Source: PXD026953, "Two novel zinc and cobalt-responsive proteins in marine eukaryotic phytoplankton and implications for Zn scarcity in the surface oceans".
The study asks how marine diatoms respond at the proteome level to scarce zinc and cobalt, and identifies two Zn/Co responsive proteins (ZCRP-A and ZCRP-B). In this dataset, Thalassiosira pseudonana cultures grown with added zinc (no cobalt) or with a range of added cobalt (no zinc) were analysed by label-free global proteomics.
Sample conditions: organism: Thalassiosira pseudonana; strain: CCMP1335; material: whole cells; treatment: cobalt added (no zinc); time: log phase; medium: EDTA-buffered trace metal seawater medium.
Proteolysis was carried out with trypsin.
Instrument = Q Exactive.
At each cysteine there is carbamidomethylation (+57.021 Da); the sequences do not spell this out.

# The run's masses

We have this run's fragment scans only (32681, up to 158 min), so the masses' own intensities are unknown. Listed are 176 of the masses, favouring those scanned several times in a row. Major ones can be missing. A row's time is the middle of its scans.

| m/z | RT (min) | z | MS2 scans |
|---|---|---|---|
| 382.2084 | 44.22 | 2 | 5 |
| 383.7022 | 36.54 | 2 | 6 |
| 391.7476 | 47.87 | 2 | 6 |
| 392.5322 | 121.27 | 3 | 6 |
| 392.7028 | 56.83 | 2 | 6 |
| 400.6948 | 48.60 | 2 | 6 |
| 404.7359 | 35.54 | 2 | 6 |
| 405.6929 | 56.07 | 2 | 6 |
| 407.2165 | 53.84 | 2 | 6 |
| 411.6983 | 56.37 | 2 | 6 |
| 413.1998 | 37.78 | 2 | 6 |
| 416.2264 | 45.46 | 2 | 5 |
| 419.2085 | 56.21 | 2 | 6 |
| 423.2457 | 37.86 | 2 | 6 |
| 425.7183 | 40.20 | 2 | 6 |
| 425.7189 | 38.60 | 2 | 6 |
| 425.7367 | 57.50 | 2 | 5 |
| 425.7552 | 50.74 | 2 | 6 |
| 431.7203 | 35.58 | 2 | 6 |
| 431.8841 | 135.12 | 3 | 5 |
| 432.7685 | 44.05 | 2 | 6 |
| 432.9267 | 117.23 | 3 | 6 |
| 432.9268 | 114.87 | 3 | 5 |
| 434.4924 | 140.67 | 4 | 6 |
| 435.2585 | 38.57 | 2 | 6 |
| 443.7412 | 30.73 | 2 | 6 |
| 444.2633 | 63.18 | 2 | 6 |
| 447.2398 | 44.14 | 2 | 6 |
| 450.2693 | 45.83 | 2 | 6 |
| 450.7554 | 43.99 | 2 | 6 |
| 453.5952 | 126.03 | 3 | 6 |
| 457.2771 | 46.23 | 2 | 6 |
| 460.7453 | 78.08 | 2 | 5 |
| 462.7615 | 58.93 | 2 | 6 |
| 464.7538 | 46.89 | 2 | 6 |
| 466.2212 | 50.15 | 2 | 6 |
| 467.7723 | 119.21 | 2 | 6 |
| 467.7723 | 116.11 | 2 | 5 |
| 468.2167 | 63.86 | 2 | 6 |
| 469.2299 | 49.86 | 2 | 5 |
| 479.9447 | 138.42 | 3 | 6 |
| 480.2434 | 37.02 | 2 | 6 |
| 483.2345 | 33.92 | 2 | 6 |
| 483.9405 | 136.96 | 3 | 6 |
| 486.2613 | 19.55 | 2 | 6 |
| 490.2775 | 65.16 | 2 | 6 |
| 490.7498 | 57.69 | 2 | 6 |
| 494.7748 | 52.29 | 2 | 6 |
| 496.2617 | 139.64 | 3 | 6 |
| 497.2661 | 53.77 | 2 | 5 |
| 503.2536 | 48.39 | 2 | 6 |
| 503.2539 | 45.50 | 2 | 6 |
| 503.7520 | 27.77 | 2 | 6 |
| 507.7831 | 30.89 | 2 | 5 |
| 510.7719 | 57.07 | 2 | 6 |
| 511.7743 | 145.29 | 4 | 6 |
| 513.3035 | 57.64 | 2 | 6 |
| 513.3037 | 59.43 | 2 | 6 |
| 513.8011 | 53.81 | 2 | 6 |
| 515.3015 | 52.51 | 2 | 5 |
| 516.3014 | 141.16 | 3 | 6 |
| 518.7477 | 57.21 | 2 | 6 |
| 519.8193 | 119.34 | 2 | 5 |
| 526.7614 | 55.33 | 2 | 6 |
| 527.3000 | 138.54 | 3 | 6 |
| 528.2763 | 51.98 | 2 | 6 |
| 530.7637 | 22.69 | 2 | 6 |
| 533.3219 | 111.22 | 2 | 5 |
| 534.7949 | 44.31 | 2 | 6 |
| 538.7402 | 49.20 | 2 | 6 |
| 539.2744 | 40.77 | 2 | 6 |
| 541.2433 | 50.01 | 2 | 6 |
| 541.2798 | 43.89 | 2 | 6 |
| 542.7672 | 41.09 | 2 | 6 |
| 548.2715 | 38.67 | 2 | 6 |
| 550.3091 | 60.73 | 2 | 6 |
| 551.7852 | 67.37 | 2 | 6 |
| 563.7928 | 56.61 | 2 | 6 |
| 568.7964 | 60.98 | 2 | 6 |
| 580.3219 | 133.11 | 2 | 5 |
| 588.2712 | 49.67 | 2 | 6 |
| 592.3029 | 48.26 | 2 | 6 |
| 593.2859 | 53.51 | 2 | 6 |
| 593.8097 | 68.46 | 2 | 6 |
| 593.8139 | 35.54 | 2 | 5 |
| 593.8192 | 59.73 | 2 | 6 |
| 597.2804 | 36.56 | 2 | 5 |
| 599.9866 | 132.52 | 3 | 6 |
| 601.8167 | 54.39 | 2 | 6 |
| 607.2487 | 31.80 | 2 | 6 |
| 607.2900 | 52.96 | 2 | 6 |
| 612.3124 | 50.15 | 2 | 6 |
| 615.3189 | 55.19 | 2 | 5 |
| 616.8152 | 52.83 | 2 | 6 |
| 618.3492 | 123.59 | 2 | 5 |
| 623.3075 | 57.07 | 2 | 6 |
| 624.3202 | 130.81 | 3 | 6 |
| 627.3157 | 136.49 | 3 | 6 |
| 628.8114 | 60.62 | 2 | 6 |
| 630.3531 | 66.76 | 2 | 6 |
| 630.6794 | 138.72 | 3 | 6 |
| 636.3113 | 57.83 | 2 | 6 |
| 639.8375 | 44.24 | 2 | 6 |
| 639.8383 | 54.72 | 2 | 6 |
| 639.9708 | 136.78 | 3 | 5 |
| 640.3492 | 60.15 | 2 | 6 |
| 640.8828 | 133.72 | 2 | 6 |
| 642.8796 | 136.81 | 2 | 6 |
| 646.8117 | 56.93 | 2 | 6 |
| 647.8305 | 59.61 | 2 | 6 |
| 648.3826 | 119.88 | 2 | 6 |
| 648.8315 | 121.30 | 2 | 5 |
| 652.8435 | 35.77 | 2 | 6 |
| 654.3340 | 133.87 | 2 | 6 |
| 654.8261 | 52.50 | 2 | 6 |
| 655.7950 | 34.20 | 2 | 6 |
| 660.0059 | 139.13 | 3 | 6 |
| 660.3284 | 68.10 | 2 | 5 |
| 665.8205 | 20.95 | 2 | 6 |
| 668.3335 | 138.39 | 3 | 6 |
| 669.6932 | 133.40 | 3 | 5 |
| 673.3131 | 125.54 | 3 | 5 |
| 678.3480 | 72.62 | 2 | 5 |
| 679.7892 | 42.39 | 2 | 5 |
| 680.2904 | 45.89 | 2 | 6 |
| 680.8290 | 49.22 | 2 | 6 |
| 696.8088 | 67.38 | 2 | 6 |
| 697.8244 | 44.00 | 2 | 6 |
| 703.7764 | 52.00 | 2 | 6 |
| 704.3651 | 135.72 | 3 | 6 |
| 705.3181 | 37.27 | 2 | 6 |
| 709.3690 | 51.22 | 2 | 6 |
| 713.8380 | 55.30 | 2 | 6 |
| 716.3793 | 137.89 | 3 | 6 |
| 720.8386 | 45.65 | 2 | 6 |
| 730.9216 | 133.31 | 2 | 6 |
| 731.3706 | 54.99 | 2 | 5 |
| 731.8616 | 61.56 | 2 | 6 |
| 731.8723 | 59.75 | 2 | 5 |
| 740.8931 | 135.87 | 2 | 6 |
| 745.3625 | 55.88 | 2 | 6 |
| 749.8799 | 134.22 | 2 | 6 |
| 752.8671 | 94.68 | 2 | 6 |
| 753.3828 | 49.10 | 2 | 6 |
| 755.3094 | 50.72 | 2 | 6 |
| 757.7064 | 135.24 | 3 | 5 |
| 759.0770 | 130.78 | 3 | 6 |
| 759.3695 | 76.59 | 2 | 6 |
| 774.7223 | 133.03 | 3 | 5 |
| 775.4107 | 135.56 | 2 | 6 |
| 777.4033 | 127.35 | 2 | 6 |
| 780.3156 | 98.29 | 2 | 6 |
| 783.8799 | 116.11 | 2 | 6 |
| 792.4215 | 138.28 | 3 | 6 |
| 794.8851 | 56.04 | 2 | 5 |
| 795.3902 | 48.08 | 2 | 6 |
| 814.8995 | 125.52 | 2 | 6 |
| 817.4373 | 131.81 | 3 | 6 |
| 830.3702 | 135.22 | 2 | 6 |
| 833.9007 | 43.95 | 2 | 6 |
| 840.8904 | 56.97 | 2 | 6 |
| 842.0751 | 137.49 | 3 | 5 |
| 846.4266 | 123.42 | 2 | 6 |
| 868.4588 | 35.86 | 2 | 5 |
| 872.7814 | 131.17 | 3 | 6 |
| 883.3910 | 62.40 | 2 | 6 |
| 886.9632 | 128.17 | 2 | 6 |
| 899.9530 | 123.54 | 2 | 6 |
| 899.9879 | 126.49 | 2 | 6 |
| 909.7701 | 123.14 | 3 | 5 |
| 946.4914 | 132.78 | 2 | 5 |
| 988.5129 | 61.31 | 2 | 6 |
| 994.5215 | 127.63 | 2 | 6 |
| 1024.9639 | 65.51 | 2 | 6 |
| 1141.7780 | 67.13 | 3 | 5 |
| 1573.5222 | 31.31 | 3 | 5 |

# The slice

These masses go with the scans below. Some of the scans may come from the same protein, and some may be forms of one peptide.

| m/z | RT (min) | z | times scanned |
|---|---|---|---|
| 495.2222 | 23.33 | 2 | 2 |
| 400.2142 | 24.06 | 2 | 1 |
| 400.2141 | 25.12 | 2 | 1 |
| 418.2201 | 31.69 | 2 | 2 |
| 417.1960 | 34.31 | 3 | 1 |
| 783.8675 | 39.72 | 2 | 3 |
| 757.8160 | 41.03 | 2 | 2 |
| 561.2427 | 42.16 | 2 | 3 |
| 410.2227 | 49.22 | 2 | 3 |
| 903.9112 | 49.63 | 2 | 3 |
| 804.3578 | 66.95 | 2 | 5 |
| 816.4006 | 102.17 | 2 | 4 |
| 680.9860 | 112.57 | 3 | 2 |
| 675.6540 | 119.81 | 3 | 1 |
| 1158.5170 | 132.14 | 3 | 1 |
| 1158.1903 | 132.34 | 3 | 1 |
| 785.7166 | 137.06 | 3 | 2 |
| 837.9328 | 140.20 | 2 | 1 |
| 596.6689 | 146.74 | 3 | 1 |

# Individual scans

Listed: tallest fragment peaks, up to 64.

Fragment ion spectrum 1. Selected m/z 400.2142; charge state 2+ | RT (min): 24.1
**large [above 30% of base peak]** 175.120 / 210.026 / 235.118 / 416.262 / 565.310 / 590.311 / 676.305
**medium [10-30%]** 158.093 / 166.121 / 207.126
Candidates, best first: none found

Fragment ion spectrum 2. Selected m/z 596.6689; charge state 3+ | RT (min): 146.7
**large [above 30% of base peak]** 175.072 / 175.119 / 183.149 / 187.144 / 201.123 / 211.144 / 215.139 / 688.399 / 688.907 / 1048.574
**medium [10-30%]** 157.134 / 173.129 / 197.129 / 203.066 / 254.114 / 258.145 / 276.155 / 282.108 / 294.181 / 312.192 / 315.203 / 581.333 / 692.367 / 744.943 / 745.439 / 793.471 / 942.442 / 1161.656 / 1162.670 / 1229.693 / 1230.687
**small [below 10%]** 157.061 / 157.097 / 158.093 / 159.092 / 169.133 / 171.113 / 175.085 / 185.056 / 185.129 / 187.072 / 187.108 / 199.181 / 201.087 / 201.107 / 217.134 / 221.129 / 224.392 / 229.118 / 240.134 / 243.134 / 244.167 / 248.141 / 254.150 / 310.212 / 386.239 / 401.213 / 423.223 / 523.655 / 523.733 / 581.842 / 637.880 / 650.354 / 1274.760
Candidates, best first:
* DSPLTLISIRPTAFEK: 99%
From: Electron transfer flavoprotein subunit alpha (THAPSDRAFT_41216, B8C4K4, Thalassiosira pseudonana)
Fragment matches: 175.072 [a2+], 1048.574 [y9+], 688.399 [y12++], 312.192 [PLT internal], 282.108 [b3-H2O+], 581.333 [y10++], 1161.656 [y10+], 258.145 [y2-H2O+], 276.155 [y2+], 793.471 [y14++], 692.367 [y6+], 744.943 [y13++], 294.181 [PLT-H2O internal], 203.066 [b2+], 423.223 [y3+], 1274.760 [y11+], 637.880 [y11++], 185.056 [b2-H2O+]

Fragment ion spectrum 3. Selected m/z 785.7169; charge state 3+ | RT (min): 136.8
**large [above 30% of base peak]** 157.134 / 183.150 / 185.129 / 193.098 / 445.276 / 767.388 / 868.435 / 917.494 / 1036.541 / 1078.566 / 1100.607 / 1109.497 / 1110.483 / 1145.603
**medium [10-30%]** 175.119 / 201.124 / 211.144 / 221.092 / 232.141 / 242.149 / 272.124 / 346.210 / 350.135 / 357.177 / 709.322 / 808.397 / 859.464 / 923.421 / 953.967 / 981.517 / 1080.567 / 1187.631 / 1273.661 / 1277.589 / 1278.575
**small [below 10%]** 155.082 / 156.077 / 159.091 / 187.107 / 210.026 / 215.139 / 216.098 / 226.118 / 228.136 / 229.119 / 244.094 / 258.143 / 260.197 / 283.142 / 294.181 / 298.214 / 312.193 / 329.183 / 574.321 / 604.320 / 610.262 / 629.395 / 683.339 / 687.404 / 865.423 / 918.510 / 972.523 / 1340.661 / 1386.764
Candidates, best first:
* AEQGSHVVDEGPAPITYMNALR: 99%
From: Major facilitator superfamily (MFS) profile domain-containing protein (THAPSDRAFT_22565, B8C1V2, Thalassiosira pseudonana)
Fragment matches: 1078.566 [y9+], 868.435 [y7+], 1109.497 [b11+], 767.388 [y6+], 1277.589 [b13+], 175.119 [y1+], 981.517 [y8+], 709.322 [b7+], 808.397 [b8+], 923.421 [b9+], 604.320 [y5+], 294.181 [PIT-H2O internal], 610.262 [b6+], 312.193 [PIT internal], 226.118 [GPA internal]

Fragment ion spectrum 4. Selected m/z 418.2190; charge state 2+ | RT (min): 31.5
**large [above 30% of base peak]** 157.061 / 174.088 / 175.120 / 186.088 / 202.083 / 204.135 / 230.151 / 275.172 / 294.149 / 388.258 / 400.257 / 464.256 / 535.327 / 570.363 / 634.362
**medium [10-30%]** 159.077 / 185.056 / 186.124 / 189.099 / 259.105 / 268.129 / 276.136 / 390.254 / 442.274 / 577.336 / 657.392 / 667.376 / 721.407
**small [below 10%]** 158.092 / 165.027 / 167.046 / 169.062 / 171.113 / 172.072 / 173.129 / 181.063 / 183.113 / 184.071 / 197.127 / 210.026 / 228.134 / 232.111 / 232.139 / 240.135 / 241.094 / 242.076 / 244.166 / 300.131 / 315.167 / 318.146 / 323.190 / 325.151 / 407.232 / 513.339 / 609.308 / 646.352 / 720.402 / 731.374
Candidates, best first:
* NSGLGLM[+15.9949]K: 98%
From: Thioredoxin domain-containing protein (THAPSDRAFT_24932, B8CCU1, Thalassiosira pseudonana)
Fragment matches: 464.256 [y4+], 202.083 [b2+], 400.257 [y4-CH4SO+], 174.088 [a2+], 294.149 [y2+], 570.363 [y6-CH4SO+], 230.151 [y2-CH4SO+], 634.362 [y6+], 577.336 [y5+], 657.392 [y7-CH4SO+], 276.136 [y2-H2O+], 185.056 [b2-NH3+], 259.105 [b3+], 407.232 [y3+], 513.339 [y5-CH4SO+], 315.167 [SGLG internal], 241.094 [b3-H2O+], 228.134 [GLG internal], 242.076 [b3-NH3+], 184.071 [b2-H2O+]
Likely co-fragmented peptide: GGGQFIAGK/2 at m/z 417.73, with 172.072 [b3+], 204.135 [y2+], 275.172 [y3+], 300.131 [b4+], 388.258 [y4+], 535.327 [y5+], 720.402 [y7+]

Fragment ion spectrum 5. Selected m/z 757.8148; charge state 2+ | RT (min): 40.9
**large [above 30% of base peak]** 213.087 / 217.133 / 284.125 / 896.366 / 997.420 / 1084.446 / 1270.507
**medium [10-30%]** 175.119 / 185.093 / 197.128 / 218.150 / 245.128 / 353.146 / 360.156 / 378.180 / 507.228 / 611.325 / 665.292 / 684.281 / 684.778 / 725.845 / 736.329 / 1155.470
Candidates, best first:
* FPDASTCASAECAK: 99%
From: Uncharacterized protein (THAPSDRAFT_1896, B8BS85, Thalassiosira pseudonana)
Fragment matches: 213.087 [PD internal], 1270.507 [y12+], 284.125 [PDA internal], 1084.446 [y10+], 896.366 [y8+], 997.420 [y9+], 217.133 [a2+], 1155.470 [y11+], 360.156 [b3+], 378.180 [y3+], 684.778 [y13++ isotope], 684.281 [y13++], 736.329 [y7+], 665.292 [y6+], 507.228 [y4+], 245.128 [b2+], 218.150 [y2+], 185.093 [PD-CO internal]

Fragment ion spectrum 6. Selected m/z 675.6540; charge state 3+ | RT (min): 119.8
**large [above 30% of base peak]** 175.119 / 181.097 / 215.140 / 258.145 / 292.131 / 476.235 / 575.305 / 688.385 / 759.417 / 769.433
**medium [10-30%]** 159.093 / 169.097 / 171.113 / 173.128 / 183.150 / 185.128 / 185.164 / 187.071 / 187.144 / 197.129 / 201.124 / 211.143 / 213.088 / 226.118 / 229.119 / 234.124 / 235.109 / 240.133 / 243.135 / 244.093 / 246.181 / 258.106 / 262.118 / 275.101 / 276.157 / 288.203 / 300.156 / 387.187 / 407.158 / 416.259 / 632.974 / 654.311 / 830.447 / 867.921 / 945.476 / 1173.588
Candidates, best first:
* YQDMADKDLDAAIVAEEK: 99%
From: Thioredoxin domain-containing protein (THAPSDRAFT_24932, B8CCU1, Thalassiosira pseudonana)
Fragment matches: 575.305 [y5+], 476.235 [y4+], 258.145 [y2-H2O+], 759.417 [y7+], 292.131 [b2+], 688.385 [y6+], 830.447 [y8+], 945.476 [y9+], 276.157 [y2+], 1173.588 [y11+], 407.158 [b3+], 275.101 [b2-NH3+], 258.106 [DAA internal], 387.187 [y3-H2O+], 300.156 [LDA internal]

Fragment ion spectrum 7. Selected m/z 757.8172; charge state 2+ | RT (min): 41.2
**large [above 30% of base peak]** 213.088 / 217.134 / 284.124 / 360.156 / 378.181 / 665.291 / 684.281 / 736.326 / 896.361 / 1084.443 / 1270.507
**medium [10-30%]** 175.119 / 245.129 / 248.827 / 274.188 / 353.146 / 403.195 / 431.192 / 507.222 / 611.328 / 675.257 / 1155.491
The same precursor as scan 5 and at about the same time. Shared peaks include that scan's y4+, y6+, y7+, y8+, y10+, y11+, y12+ and y13++.
Candidates, best first:
* FPDASTCASAECAK: 99%
From: Uncharacterized protein (THAPSDRAFT_1896, B8BS85, Thalassiosira pseudonana)
Fragment matches: 1270.507 [y12+], 213.088 [PD internal], 284.124 [PDA internal], 1084.443 [y10+], 378.181 [y3+], 665.291 [y6+], 684.281 [y13++], 736.326 [y7+], 360.156 [b3+], 896.361 [y8+], 217.134 [a2+], 1155.491 [y11+], 403.195 [a4+], 245.129 [b2+], 507.222 [y4+], 431.192 [b4+]

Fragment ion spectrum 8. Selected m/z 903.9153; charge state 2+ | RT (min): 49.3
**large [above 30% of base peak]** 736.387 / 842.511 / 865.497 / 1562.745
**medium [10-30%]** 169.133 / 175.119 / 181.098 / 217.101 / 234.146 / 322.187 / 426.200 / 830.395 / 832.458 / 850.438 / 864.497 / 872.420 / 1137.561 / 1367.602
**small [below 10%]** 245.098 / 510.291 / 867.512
Candidates, best first:
* M[+15.9949]PPVDNSAENPEYLSK: 90%
From: Uncharacterized protein (THAPSDRAFT_1896, B8BS85, Thalassiosira pseudonana)
Fragment matches: 736.387 [y6+], 1562.745 [y14+], 234.146 [y2+], 217.101 [a2+], 1137.561 [y10+], 830.395 [y15++], 181.098 [b2-CH4SO+], 850.438 [y7+], 426.200 [PVDN internal], 510.291 [y4+], 245.098 [b2+]

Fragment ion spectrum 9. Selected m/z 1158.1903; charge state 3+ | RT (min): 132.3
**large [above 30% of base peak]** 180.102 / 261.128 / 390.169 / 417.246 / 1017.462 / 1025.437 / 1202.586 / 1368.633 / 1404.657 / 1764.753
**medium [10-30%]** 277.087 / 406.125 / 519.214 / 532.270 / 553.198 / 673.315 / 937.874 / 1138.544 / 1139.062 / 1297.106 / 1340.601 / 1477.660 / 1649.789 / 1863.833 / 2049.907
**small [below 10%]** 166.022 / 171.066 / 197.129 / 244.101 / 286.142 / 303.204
Candidates, best first:
* LM[+15.9949]EEFAGSSTQLIADVDCTADGKPLCDDNGVK: 90%
From: Thioredoxin domain-containing protein (THAPSDRAFT_24932, B8CCU1, Thalassiosira pseudonana)
Fragment matches: 1017.462 [y9+], 1202.586 [y11+], 261.128 [b2+], 390.169 [b3+], 417.246 [y4+], 1368.633 [y26++], 1404.657 [b26-H2O++], 1764.753 [y16+], 1025.437 [y19++], 2049.907 [y19+], 277.087 [M[+15.9949]E internal], 519.214 [b4+], 1477.660 [y28++], 1863.833 [y17+], 406.125 [M[+15.9949]EE internal], 532.270 [y5+], 1138.544 [y21++], 553.198 [M[+15.9949]EEF internal], 303.204 [y3+], 286.142 [ADV internal], 197.129 [b2-CH4SO+]

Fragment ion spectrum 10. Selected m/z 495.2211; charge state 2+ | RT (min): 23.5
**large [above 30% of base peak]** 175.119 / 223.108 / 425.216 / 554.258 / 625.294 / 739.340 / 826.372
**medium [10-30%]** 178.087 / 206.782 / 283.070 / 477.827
Candidates, best first:
* YSNAESYR: 99%
From: Uncharacterized protein (THAPSDRAFT_1896, B8BS85, Thalassiosira pseudonana)
Fragment matches: 826.372 [y7+], 739.340 [y6+], 625.294 [y5+], 554.258 [y4+], 223.108 [a2+], 175.119 [y1+], 425.216 [y3+]

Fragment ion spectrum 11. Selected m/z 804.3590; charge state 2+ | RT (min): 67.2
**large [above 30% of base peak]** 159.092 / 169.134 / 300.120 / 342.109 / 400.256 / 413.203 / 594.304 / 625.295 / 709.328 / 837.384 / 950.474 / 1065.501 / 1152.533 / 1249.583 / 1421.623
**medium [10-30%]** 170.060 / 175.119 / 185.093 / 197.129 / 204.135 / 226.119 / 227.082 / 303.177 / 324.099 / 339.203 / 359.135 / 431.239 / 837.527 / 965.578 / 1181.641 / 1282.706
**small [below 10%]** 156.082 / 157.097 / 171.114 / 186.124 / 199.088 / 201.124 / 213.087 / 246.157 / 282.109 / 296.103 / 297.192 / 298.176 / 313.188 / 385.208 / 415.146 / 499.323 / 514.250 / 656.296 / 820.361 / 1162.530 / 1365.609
Candidates, best first:
* WGDPSDLQDYQGAR: 99%
From: Thioredoxin domain-containing protein (THAPSDRAFT_24932, B8CCU1, Thalassiosira pseudonana)
Fragment matches: 1249.583 [y11+], 159.092 [imm W], 837.384 [y7+], 594.304 [y5+], 709.328 [y6+], 950.474 [y8+], 625.295 [y11++], 1152.533 [y10+], 300.120 [DPS internal], 1421.623 [y13+], 1065.501 [y9+], 413.203 [PSDL internal], 303.177 [y3+], 431.239 [y4+], 185.093 [PS internal], 359.135 [b3+], 175.119 [y1+], 282.109 [DPS-H2O internal], 415.146 [DPSD internal], 820.361 [y7-NH3+], 157.097 [PS-CO internal], 246.157 [y2+], 213.087 [DP internal]

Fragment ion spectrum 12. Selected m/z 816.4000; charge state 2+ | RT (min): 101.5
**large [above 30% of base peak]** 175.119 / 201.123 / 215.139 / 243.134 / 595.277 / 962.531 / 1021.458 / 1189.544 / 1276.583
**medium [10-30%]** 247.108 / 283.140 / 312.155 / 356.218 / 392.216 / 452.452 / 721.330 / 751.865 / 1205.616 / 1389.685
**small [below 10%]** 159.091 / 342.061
Candidates, best first:
* IELSPANWEAETSGK: 90%
From: Thioredoxin domain-containing protein (THAPSDRAFT_24932, B8CCU1, Thalassiosira pseudonana)
Fragment matches: 243.134 [b2+], 1189.544 [y11+], 215.139 [a2+], 201.123 [LS internal], 1021.458 [y9+], 1276.583 [y12+], 595.277 [y11++], 283.140 [PAN internal], 356.218 [b3+], 721.330 [y7+], 392.216 [y4+], 159.091 [imm W]

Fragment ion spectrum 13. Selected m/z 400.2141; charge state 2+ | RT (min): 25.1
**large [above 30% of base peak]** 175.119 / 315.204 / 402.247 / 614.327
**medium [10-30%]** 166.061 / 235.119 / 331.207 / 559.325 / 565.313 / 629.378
Candidates, best first:
* PHSFGVR: 90%
From: RL21, ribosomal protein 21, 60S large ribosomal subunit (RL21, B5YNM6, Thalassiosira pseudonana)
Fragment matches: 175.119 [y1+], 565.313 [y5+], 235.119 [b2+], 331.207 [y3+]

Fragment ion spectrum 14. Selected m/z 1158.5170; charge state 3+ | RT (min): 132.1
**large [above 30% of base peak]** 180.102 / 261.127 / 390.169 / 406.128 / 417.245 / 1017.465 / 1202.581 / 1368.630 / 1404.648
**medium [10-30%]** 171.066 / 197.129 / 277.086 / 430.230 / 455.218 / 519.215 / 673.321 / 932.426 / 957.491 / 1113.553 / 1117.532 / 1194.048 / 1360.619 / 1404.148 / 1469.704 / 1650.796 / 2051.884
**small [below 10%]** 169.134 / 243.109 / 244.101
Candidates, best first:
* LM[+15.9949]EEFAGSSTQLIADVDCTADGKPLCDDNGVK via the M+1 peak: 85%
From: Thioredoxin domain-containing protein (THAPSDRAFT_24932, B8CCU1, Thalassiosira pseudonana)
Fragment matches: 1017.465 [y9+], 261.127 [b2+], 1202.581 [y11+], 1368.630 [y26++], 390.169 [b3+], 1404.648 [b26-H2O++], 406.128 [M[+15.9949]EE internal], 417.245 [y4+], 1194.048 [y22-NH3++], 1404.148 [y27++], 197.129 [b2-CH4SO+], 932.426 [y17++], 519.215 [b4+], 277.086 [M[+15.9949]E internal], 673.321 [b6-CH4SO+], 430.230 [STQL internal], 455.218 [b4-CH4SO+]

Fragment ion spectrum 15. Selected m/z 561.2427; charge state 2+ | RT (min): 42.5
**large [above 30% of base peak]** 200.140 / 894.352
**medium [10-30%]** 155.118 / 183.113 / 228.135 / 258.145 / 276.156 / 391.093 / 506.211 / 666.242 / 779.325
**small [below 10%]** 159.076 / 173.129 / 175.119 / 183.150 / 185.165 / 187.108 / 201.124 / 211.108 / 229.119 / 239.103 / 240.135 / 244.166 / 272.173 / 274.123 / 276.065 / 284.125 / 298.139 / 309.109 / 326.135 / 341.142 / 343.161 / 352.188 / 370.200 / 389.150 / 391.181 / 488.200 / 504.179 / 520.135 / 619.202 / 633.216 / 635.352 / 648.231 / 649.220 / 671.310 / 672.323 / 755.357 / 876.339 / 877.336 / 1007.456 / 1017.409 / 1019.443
Candidates, best first:
* NIDLCDDEK: 90%
* NLDLCDDEK: 5%
From: Thioredoxin domain-containing protein (THAPSDRAFT_24932, B8CCU1, Thalassiosira pseudonana)
Fragment matches, assuming the first: 200.140 [a2+], 894.352 [y7+], 666.242 [y5+], 391.093 [CDD internal], 779.325 [y6+], 276.156 [y2+], 228.135 [b2+], 258.145 [y2-H2O+], 506.211 [y4+], 201.124 [ID-CO internal], 391.181 [y3+], 343.161 [b3+], 229.119 [ID internal], 276.065 [CD internal], 389.150 [DLC internal], 211.108 [b2-NH3+], 520.135 [CDDE internal], 326.135 [b3-NH3+], 648.231 [y5-H2O+], 504.179 [DLCD internal], 876.339 [y7-H2O+], 649.220 [y5-NH3+], 488.200 [y4-H2O+], 274.123 [LC internal]

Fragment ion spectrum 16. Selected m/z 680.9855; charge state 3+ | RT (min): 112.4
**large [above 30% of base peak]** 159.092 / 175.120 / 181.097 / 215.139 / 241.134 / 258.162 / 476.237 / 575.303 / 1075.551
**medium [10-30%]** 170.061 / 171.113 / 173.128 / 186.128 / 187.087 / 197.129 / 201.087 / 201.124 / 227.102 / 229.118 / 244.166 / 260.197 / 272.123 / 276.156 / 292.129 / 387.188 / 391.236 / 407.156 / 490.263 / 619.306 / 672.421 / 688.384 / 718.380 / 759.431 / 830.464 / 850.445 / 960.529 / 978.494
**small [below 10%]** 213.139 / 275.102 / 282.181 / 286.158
Compared with scan 6, the neutral mass is about 15.99 Da heavier. The peaks in common include that scan's b2+, b3+, y2+, y4+, y5+, y6+, y7+ and y8+.
Candidates, best first:
* YQDM[+15.9949]ADKDLDAAIVAEEK: 90%
From: Thioredoxin domain-containing protein (THAPSDRAFT_24932, B8CCU1, Thalassiosira pseudonana)
Fragment matches: 575.303 [y5+], 476.237 [y4+], 292.129 [b2+], 759.431 [y7+], 688.384 [y6+], 830.464 [y8+], 276.156 [y2+], 407.156 [b3+], 387.188 [y3-H2O+], 275.102 [b2-NH3+]

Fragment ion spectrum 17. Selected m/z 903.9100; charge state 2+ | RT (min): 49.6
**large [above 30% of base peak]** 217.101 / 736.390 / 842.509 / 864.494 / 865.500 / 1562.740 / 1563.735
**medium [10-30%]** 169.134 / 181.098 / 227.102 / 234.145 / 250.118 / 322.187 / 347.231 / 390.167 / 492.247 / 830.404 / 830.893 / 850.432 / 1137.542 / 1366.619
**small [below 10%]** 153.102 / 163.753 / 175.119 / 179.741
Same precursor as scan 8 and at about the same time. Shared peaks include that scan's y2+, y6+, y7+, y10+, y14+ and y15++.
Candidates, best first:
* M[+15.9949]PPVDNSAENPEYLSK: 99%
From: Uncharacterized protein (THAPSDRAFT_1896, B8BS85, Thalassiosira pseudonana)
Fragment matches: 736.390 [y6+], 1563.735 [y14+ isotope], 217.101 [a2+], 1562.740 [y14+], 347.231 [y3+], 1366.619 [y12+], 1137.542 [y10+], 390.167 [PEY internal], 181.098 [b2-CH4SO+], 830.404 [y15++], 850.432 [y7+], 234.145 [y2+], 492.247 [b5-CH4SO+]

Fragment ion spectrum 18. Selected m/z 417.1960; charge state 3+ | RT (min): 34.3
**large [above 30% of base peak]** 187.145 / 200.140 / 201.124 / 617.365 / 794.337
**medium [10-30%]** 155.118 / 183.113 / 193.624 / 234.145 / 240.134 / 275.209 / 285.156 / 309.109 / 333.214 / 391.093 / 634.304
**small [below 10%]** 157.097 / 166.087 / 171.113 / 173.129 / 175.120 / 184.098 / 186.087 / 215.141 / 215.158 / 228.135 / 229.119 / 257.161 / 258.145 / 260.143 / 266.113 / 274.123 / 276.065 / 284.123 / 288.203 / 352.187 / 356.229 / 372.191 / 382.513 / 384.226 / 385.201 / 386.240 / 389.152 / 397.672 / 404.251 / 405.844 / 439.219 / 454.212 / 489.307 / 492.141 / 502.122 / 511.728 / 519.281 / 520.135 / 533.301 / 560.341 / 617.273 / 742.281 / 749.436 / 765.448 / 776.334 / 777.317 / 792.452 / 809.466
Compared with scan 15, this peptide measures about 128.10 Da heavier. Recurring here: scan 15's b2+. Shifted by that mass: scan 15's y2+ to 404.251 (y3+ here), y3+ to 519.281 (y4+ here), y4+ to 634.304 (y5+ here), y5+ to 794.337 (y6+ here).
Candidates, best first:
* NIDLCDDEKK: 90%
* NLDLCDDEKK: 5%
From: Thioredoxin domain-containing protein (THAPSDRAFT_24932, B8CCU1, Thalassiosira pseudonana)
Fragment matches, assuming the first: 200.140 [a2+], 794.337 [y6+], 634.304 [y5+], 275.209 [y2+], 193.624 [y3-H2O++], 391.093 [CDD internal], 519.281 [y4+], 397.672 [y6++], 386.240 [y3-H2O+], 228.135 [b2+], 404.251 [y3+], 511.728 [y8++], 777.317 [y6-NH3+], 520.135 [CDDE internal], 617.273 [y5-NH3+], 389.152 [DLC internal], 454.212 [y7++], 776.334 [y6-H2O+], 439.219 [b4-NH3+], 260.143 [y4++]
Likely co-fragmented peptide: TIGAGVVSK/2 at m/z 416.25, with 215.141 [b2+], 234.145 [y2+], 333.214 [y3+], 489.307 [y5+], 560.341 [y6+], 617.365 [y7+]

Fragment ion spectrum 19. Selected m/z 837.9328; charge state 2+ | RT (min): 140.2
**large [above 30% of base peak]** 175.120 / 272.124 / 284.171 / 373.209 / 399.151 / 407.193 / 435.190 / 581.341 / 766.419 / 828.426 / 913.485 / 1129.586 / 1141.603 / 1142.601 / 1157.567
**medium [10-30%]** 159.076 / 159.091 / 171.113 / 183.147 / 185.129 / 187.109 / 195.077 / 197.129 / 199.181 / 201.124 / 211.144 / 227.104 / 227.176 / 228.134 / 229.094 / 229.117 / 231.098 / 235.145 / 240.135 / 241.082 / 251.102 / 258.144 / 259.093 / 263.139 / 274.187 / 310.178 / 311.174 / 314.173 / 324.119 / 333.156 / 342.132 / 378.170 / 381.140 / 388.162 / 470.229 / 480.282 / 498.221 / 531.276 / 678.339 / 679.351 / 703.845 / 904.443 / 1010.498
Candidates, best first:
* VGDYVDIFANPSIHK: 99%
From: RL21, ribosomal protein 21, 60S large ribosomal subunit (RL21, B5YNM6, Thalassiosira pseudonana)
Fragment matches: 272.124 [b3+], 407.193 [a4+], 1142.601 [y10+ isotope], 284.171 [y2+], 581.341 [y5+], 1141.603 [y10+], 435.190 [b4+], 766.419 [y7+], 913.485 [y8+], 333.156 [FAN internal]

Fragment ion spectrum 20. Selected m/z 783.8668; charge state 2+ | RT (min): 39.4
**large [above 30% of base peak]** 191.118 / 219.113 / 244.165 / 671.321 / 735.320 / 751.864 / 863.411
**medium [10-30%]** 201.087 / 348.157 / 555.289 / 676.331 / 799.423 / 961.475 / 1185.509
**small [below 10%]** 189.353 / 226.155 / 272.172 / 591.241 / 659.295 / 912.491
Candidates, best first:
* FAEENLKPM[+15.9949]CSPK: 99%
From: Thioredoxin domain-containing protein (THAPSDRAFT_24932, B8CCU1, Thalassiosira pseudonana)
Fragment matches: 735.320 [y6+], 671.321 [y6-CH4SO+], 219.113 [b2+], 863.411 [y7+], 191.118 [a2+], 244.165 [y2+], 348.157 [b3+], 201.087 [AE internal], 591.241 [b5+], 226.155 [y2-H2O+]

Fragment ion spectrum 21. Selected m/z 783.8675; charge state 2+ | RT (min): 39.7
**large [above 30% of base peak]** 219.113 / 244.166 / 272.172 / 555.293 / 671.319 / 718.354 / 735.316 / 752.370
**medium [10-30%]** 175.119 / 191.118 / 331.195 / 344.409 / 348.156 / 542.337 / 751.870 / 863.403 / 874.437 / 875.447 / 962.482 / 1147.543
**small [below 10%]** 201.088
The same precursor as scan 20 and at about the same time. The peaks in common include that scan's b2+, b3+, y2+ and y6+.
Candidates, best first:
* FAEENLKPM[+15.9949]CSPK: 99%
From: Thioredoxin domain-containing protein (THAPSDRAFT_24932, B8CCU1, Thalassiosira pseudonana)
Fragment matches: 735.316 [y6+], 671.319 [y6-CH4SO+], 244.166 [y2+], 219.113 [b2+], 191.118 [a2+], 348.156 [b3+], 751.870 [p-CH4SO++], 331.195 [y3+]

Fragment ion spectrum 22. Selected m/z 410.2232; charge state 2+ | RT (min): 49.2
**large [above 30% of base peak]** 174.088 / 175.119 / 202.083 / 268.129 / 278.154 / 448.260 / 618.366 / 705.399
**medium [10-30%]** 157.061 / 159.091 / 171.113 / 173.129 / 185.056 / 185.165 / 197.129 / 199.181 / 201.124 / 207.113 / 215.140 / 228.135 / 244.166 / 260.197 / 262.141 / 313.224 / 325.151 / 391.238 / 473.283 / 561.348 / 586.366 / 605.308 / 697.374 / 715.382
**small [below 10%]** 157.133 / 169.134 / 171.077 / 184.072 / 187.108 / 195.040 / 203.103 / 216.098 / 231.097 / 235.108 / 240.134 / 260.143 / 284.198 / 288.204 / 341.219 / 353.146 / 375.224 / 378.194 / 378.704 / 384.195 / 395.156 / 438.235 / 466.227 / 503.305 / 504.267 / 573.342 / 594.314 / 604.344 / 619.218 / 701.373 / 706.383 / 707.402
Relative to scan 4, the neutral mass is about 15.99 Da lighter. Recurring here: that scan's b2+. Shifted by that mass: that scan's y2+ to 278.154, y3+ to 391.238, y4+ to 448.260, y5+ to 561.348, y6+ to 618.366.
Candidates, best first:
* NSGLGLMK: 99%
From: Thioredoxin domain-containing protein (THAPSDRAFT_24932, B8CCU1, Thalassiosira pseudonana)
Fragment matches: 448.260 [y4+], 278.154 [y2+], 618.366 [y6+], 174.088 [a2+], 705.399 [y7+], 202.083 [b2+], 561.348 [y5+], 228.135 [GLG internal], 391.238 [y3+], 185.056 [b2-NH3+], 284.198 [LGL internal], 341.219 [GLGL internal], 260.143 [y2-H2O+], 184.072 [b2-H2O+]

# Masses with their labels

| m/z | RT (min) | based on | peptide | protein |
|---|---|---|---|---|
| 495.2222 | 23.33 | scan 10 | YSNAESYR | Uncharacterized protein (B8BS85) |
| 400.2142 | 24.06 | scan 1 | no label | - |
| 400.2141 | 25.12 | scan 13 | PHSFGVR | RL21 |
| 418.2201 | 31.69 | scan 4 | NSGLGLM[+15.9949]K | Thioredoxin domain-containing protein (B8CCU1) |
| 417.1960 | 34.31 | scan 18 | NIDLCDDEKK | Thioredoxin domain-containing protein (B8CCU1) |
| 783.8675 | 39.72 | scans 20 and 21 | FAEENLKPM[+15.9949]CSPK | Thioredoxin domain-containing protein (B8CCU1) |
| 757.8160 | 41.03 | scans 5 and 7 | FPDASTCASAECAK | Uncharacterized protein (B8BS85) |
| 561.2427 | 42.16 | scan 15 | NIDLCDDEK | Thioredoxin domain-containing protein (B8CCU1) |
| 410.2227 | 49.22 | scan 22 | NSGLGLMK | Thioredoxin domain-containing protein (B8CCU1) |
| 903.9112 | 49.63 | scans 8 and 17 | M[+15.9949]PPVDNSAENPEYLSK | Uncharacterized protein (B8BS85) |
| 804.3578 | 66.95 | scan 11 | WGDPSDLQDYQGAR | Thioredoxin domain-containing protein (B8CCU1) |
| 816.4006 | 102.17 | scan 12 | IELSPANWEAETSGK | Thioredoxin domain-containing protein (B8CCU1) |
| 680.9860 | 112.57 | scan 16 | YQDM[+15.9949]ADKDLDAAIVAEEK | Thioredoxin domain-containing protein (B8CCU1) |
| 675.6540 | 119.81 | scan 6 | YQDMADKDLDAAIVAEEK | Thioredoxin domain-containing protein (B8CCU1) |
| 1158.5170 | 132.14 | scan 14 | LM[+15.9949]EEFAGSSTQLIADVDCTADGKPLCDDNGVK via the M+1 peak | Thioredoxin domain-containing protein (B8CCU1) |
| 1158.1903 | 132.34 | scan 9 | LM[+15.9949]EEFAGSSTQLIADVDCTADGKPLCDDNGVK | Thioredoxin domain-containing protein (B8CCU1) |
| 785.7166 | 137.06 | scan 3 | AEQGSHVVDEGPAPITYMNALR | Major facilitator superfamily (MFS) profile domain-containing protein (B8C1V2) |
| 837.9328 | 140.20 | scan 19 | VGDYVDIFANPSIHK | RL21 |
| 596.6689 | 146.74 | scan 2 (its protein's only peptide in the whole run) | DSPLTLISIRPTAFEK | Electron transfer flavoprotein subunit alpha (B8C4K4) (rests on one peptide) |

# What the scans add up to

- Scans 4, 6, 9, 11, 12, 14, 15, 16, 18, 20, 21 and 22: 8 peptides of Thioredoxin domain-containing protein (THAPSDRAFT_24932, B8CCU1, Thalassiosira pseudonana). These scans cover residues 18-32, 56-87, 94-107, 115-137, 143-160 and 196-203 of its 216 residues.
- Scans 5, 7, 8, 10 and 17: 3 peptides of Uncharacterized protein (THAPSDRAFT_1896, B8BS85, Thalassiosira pseudonana). These scans cover residues 55-76 and 95-110 of its 159 residues.
- Scans 13 and 19: 2 peptides of RL21, ribosomal protein 21, 60S large ribosomal subunit (RL21, B5YNM6, Thalassiosira pseudonana). These scans cover residues 2-8 and 36-50 of its 162 residues.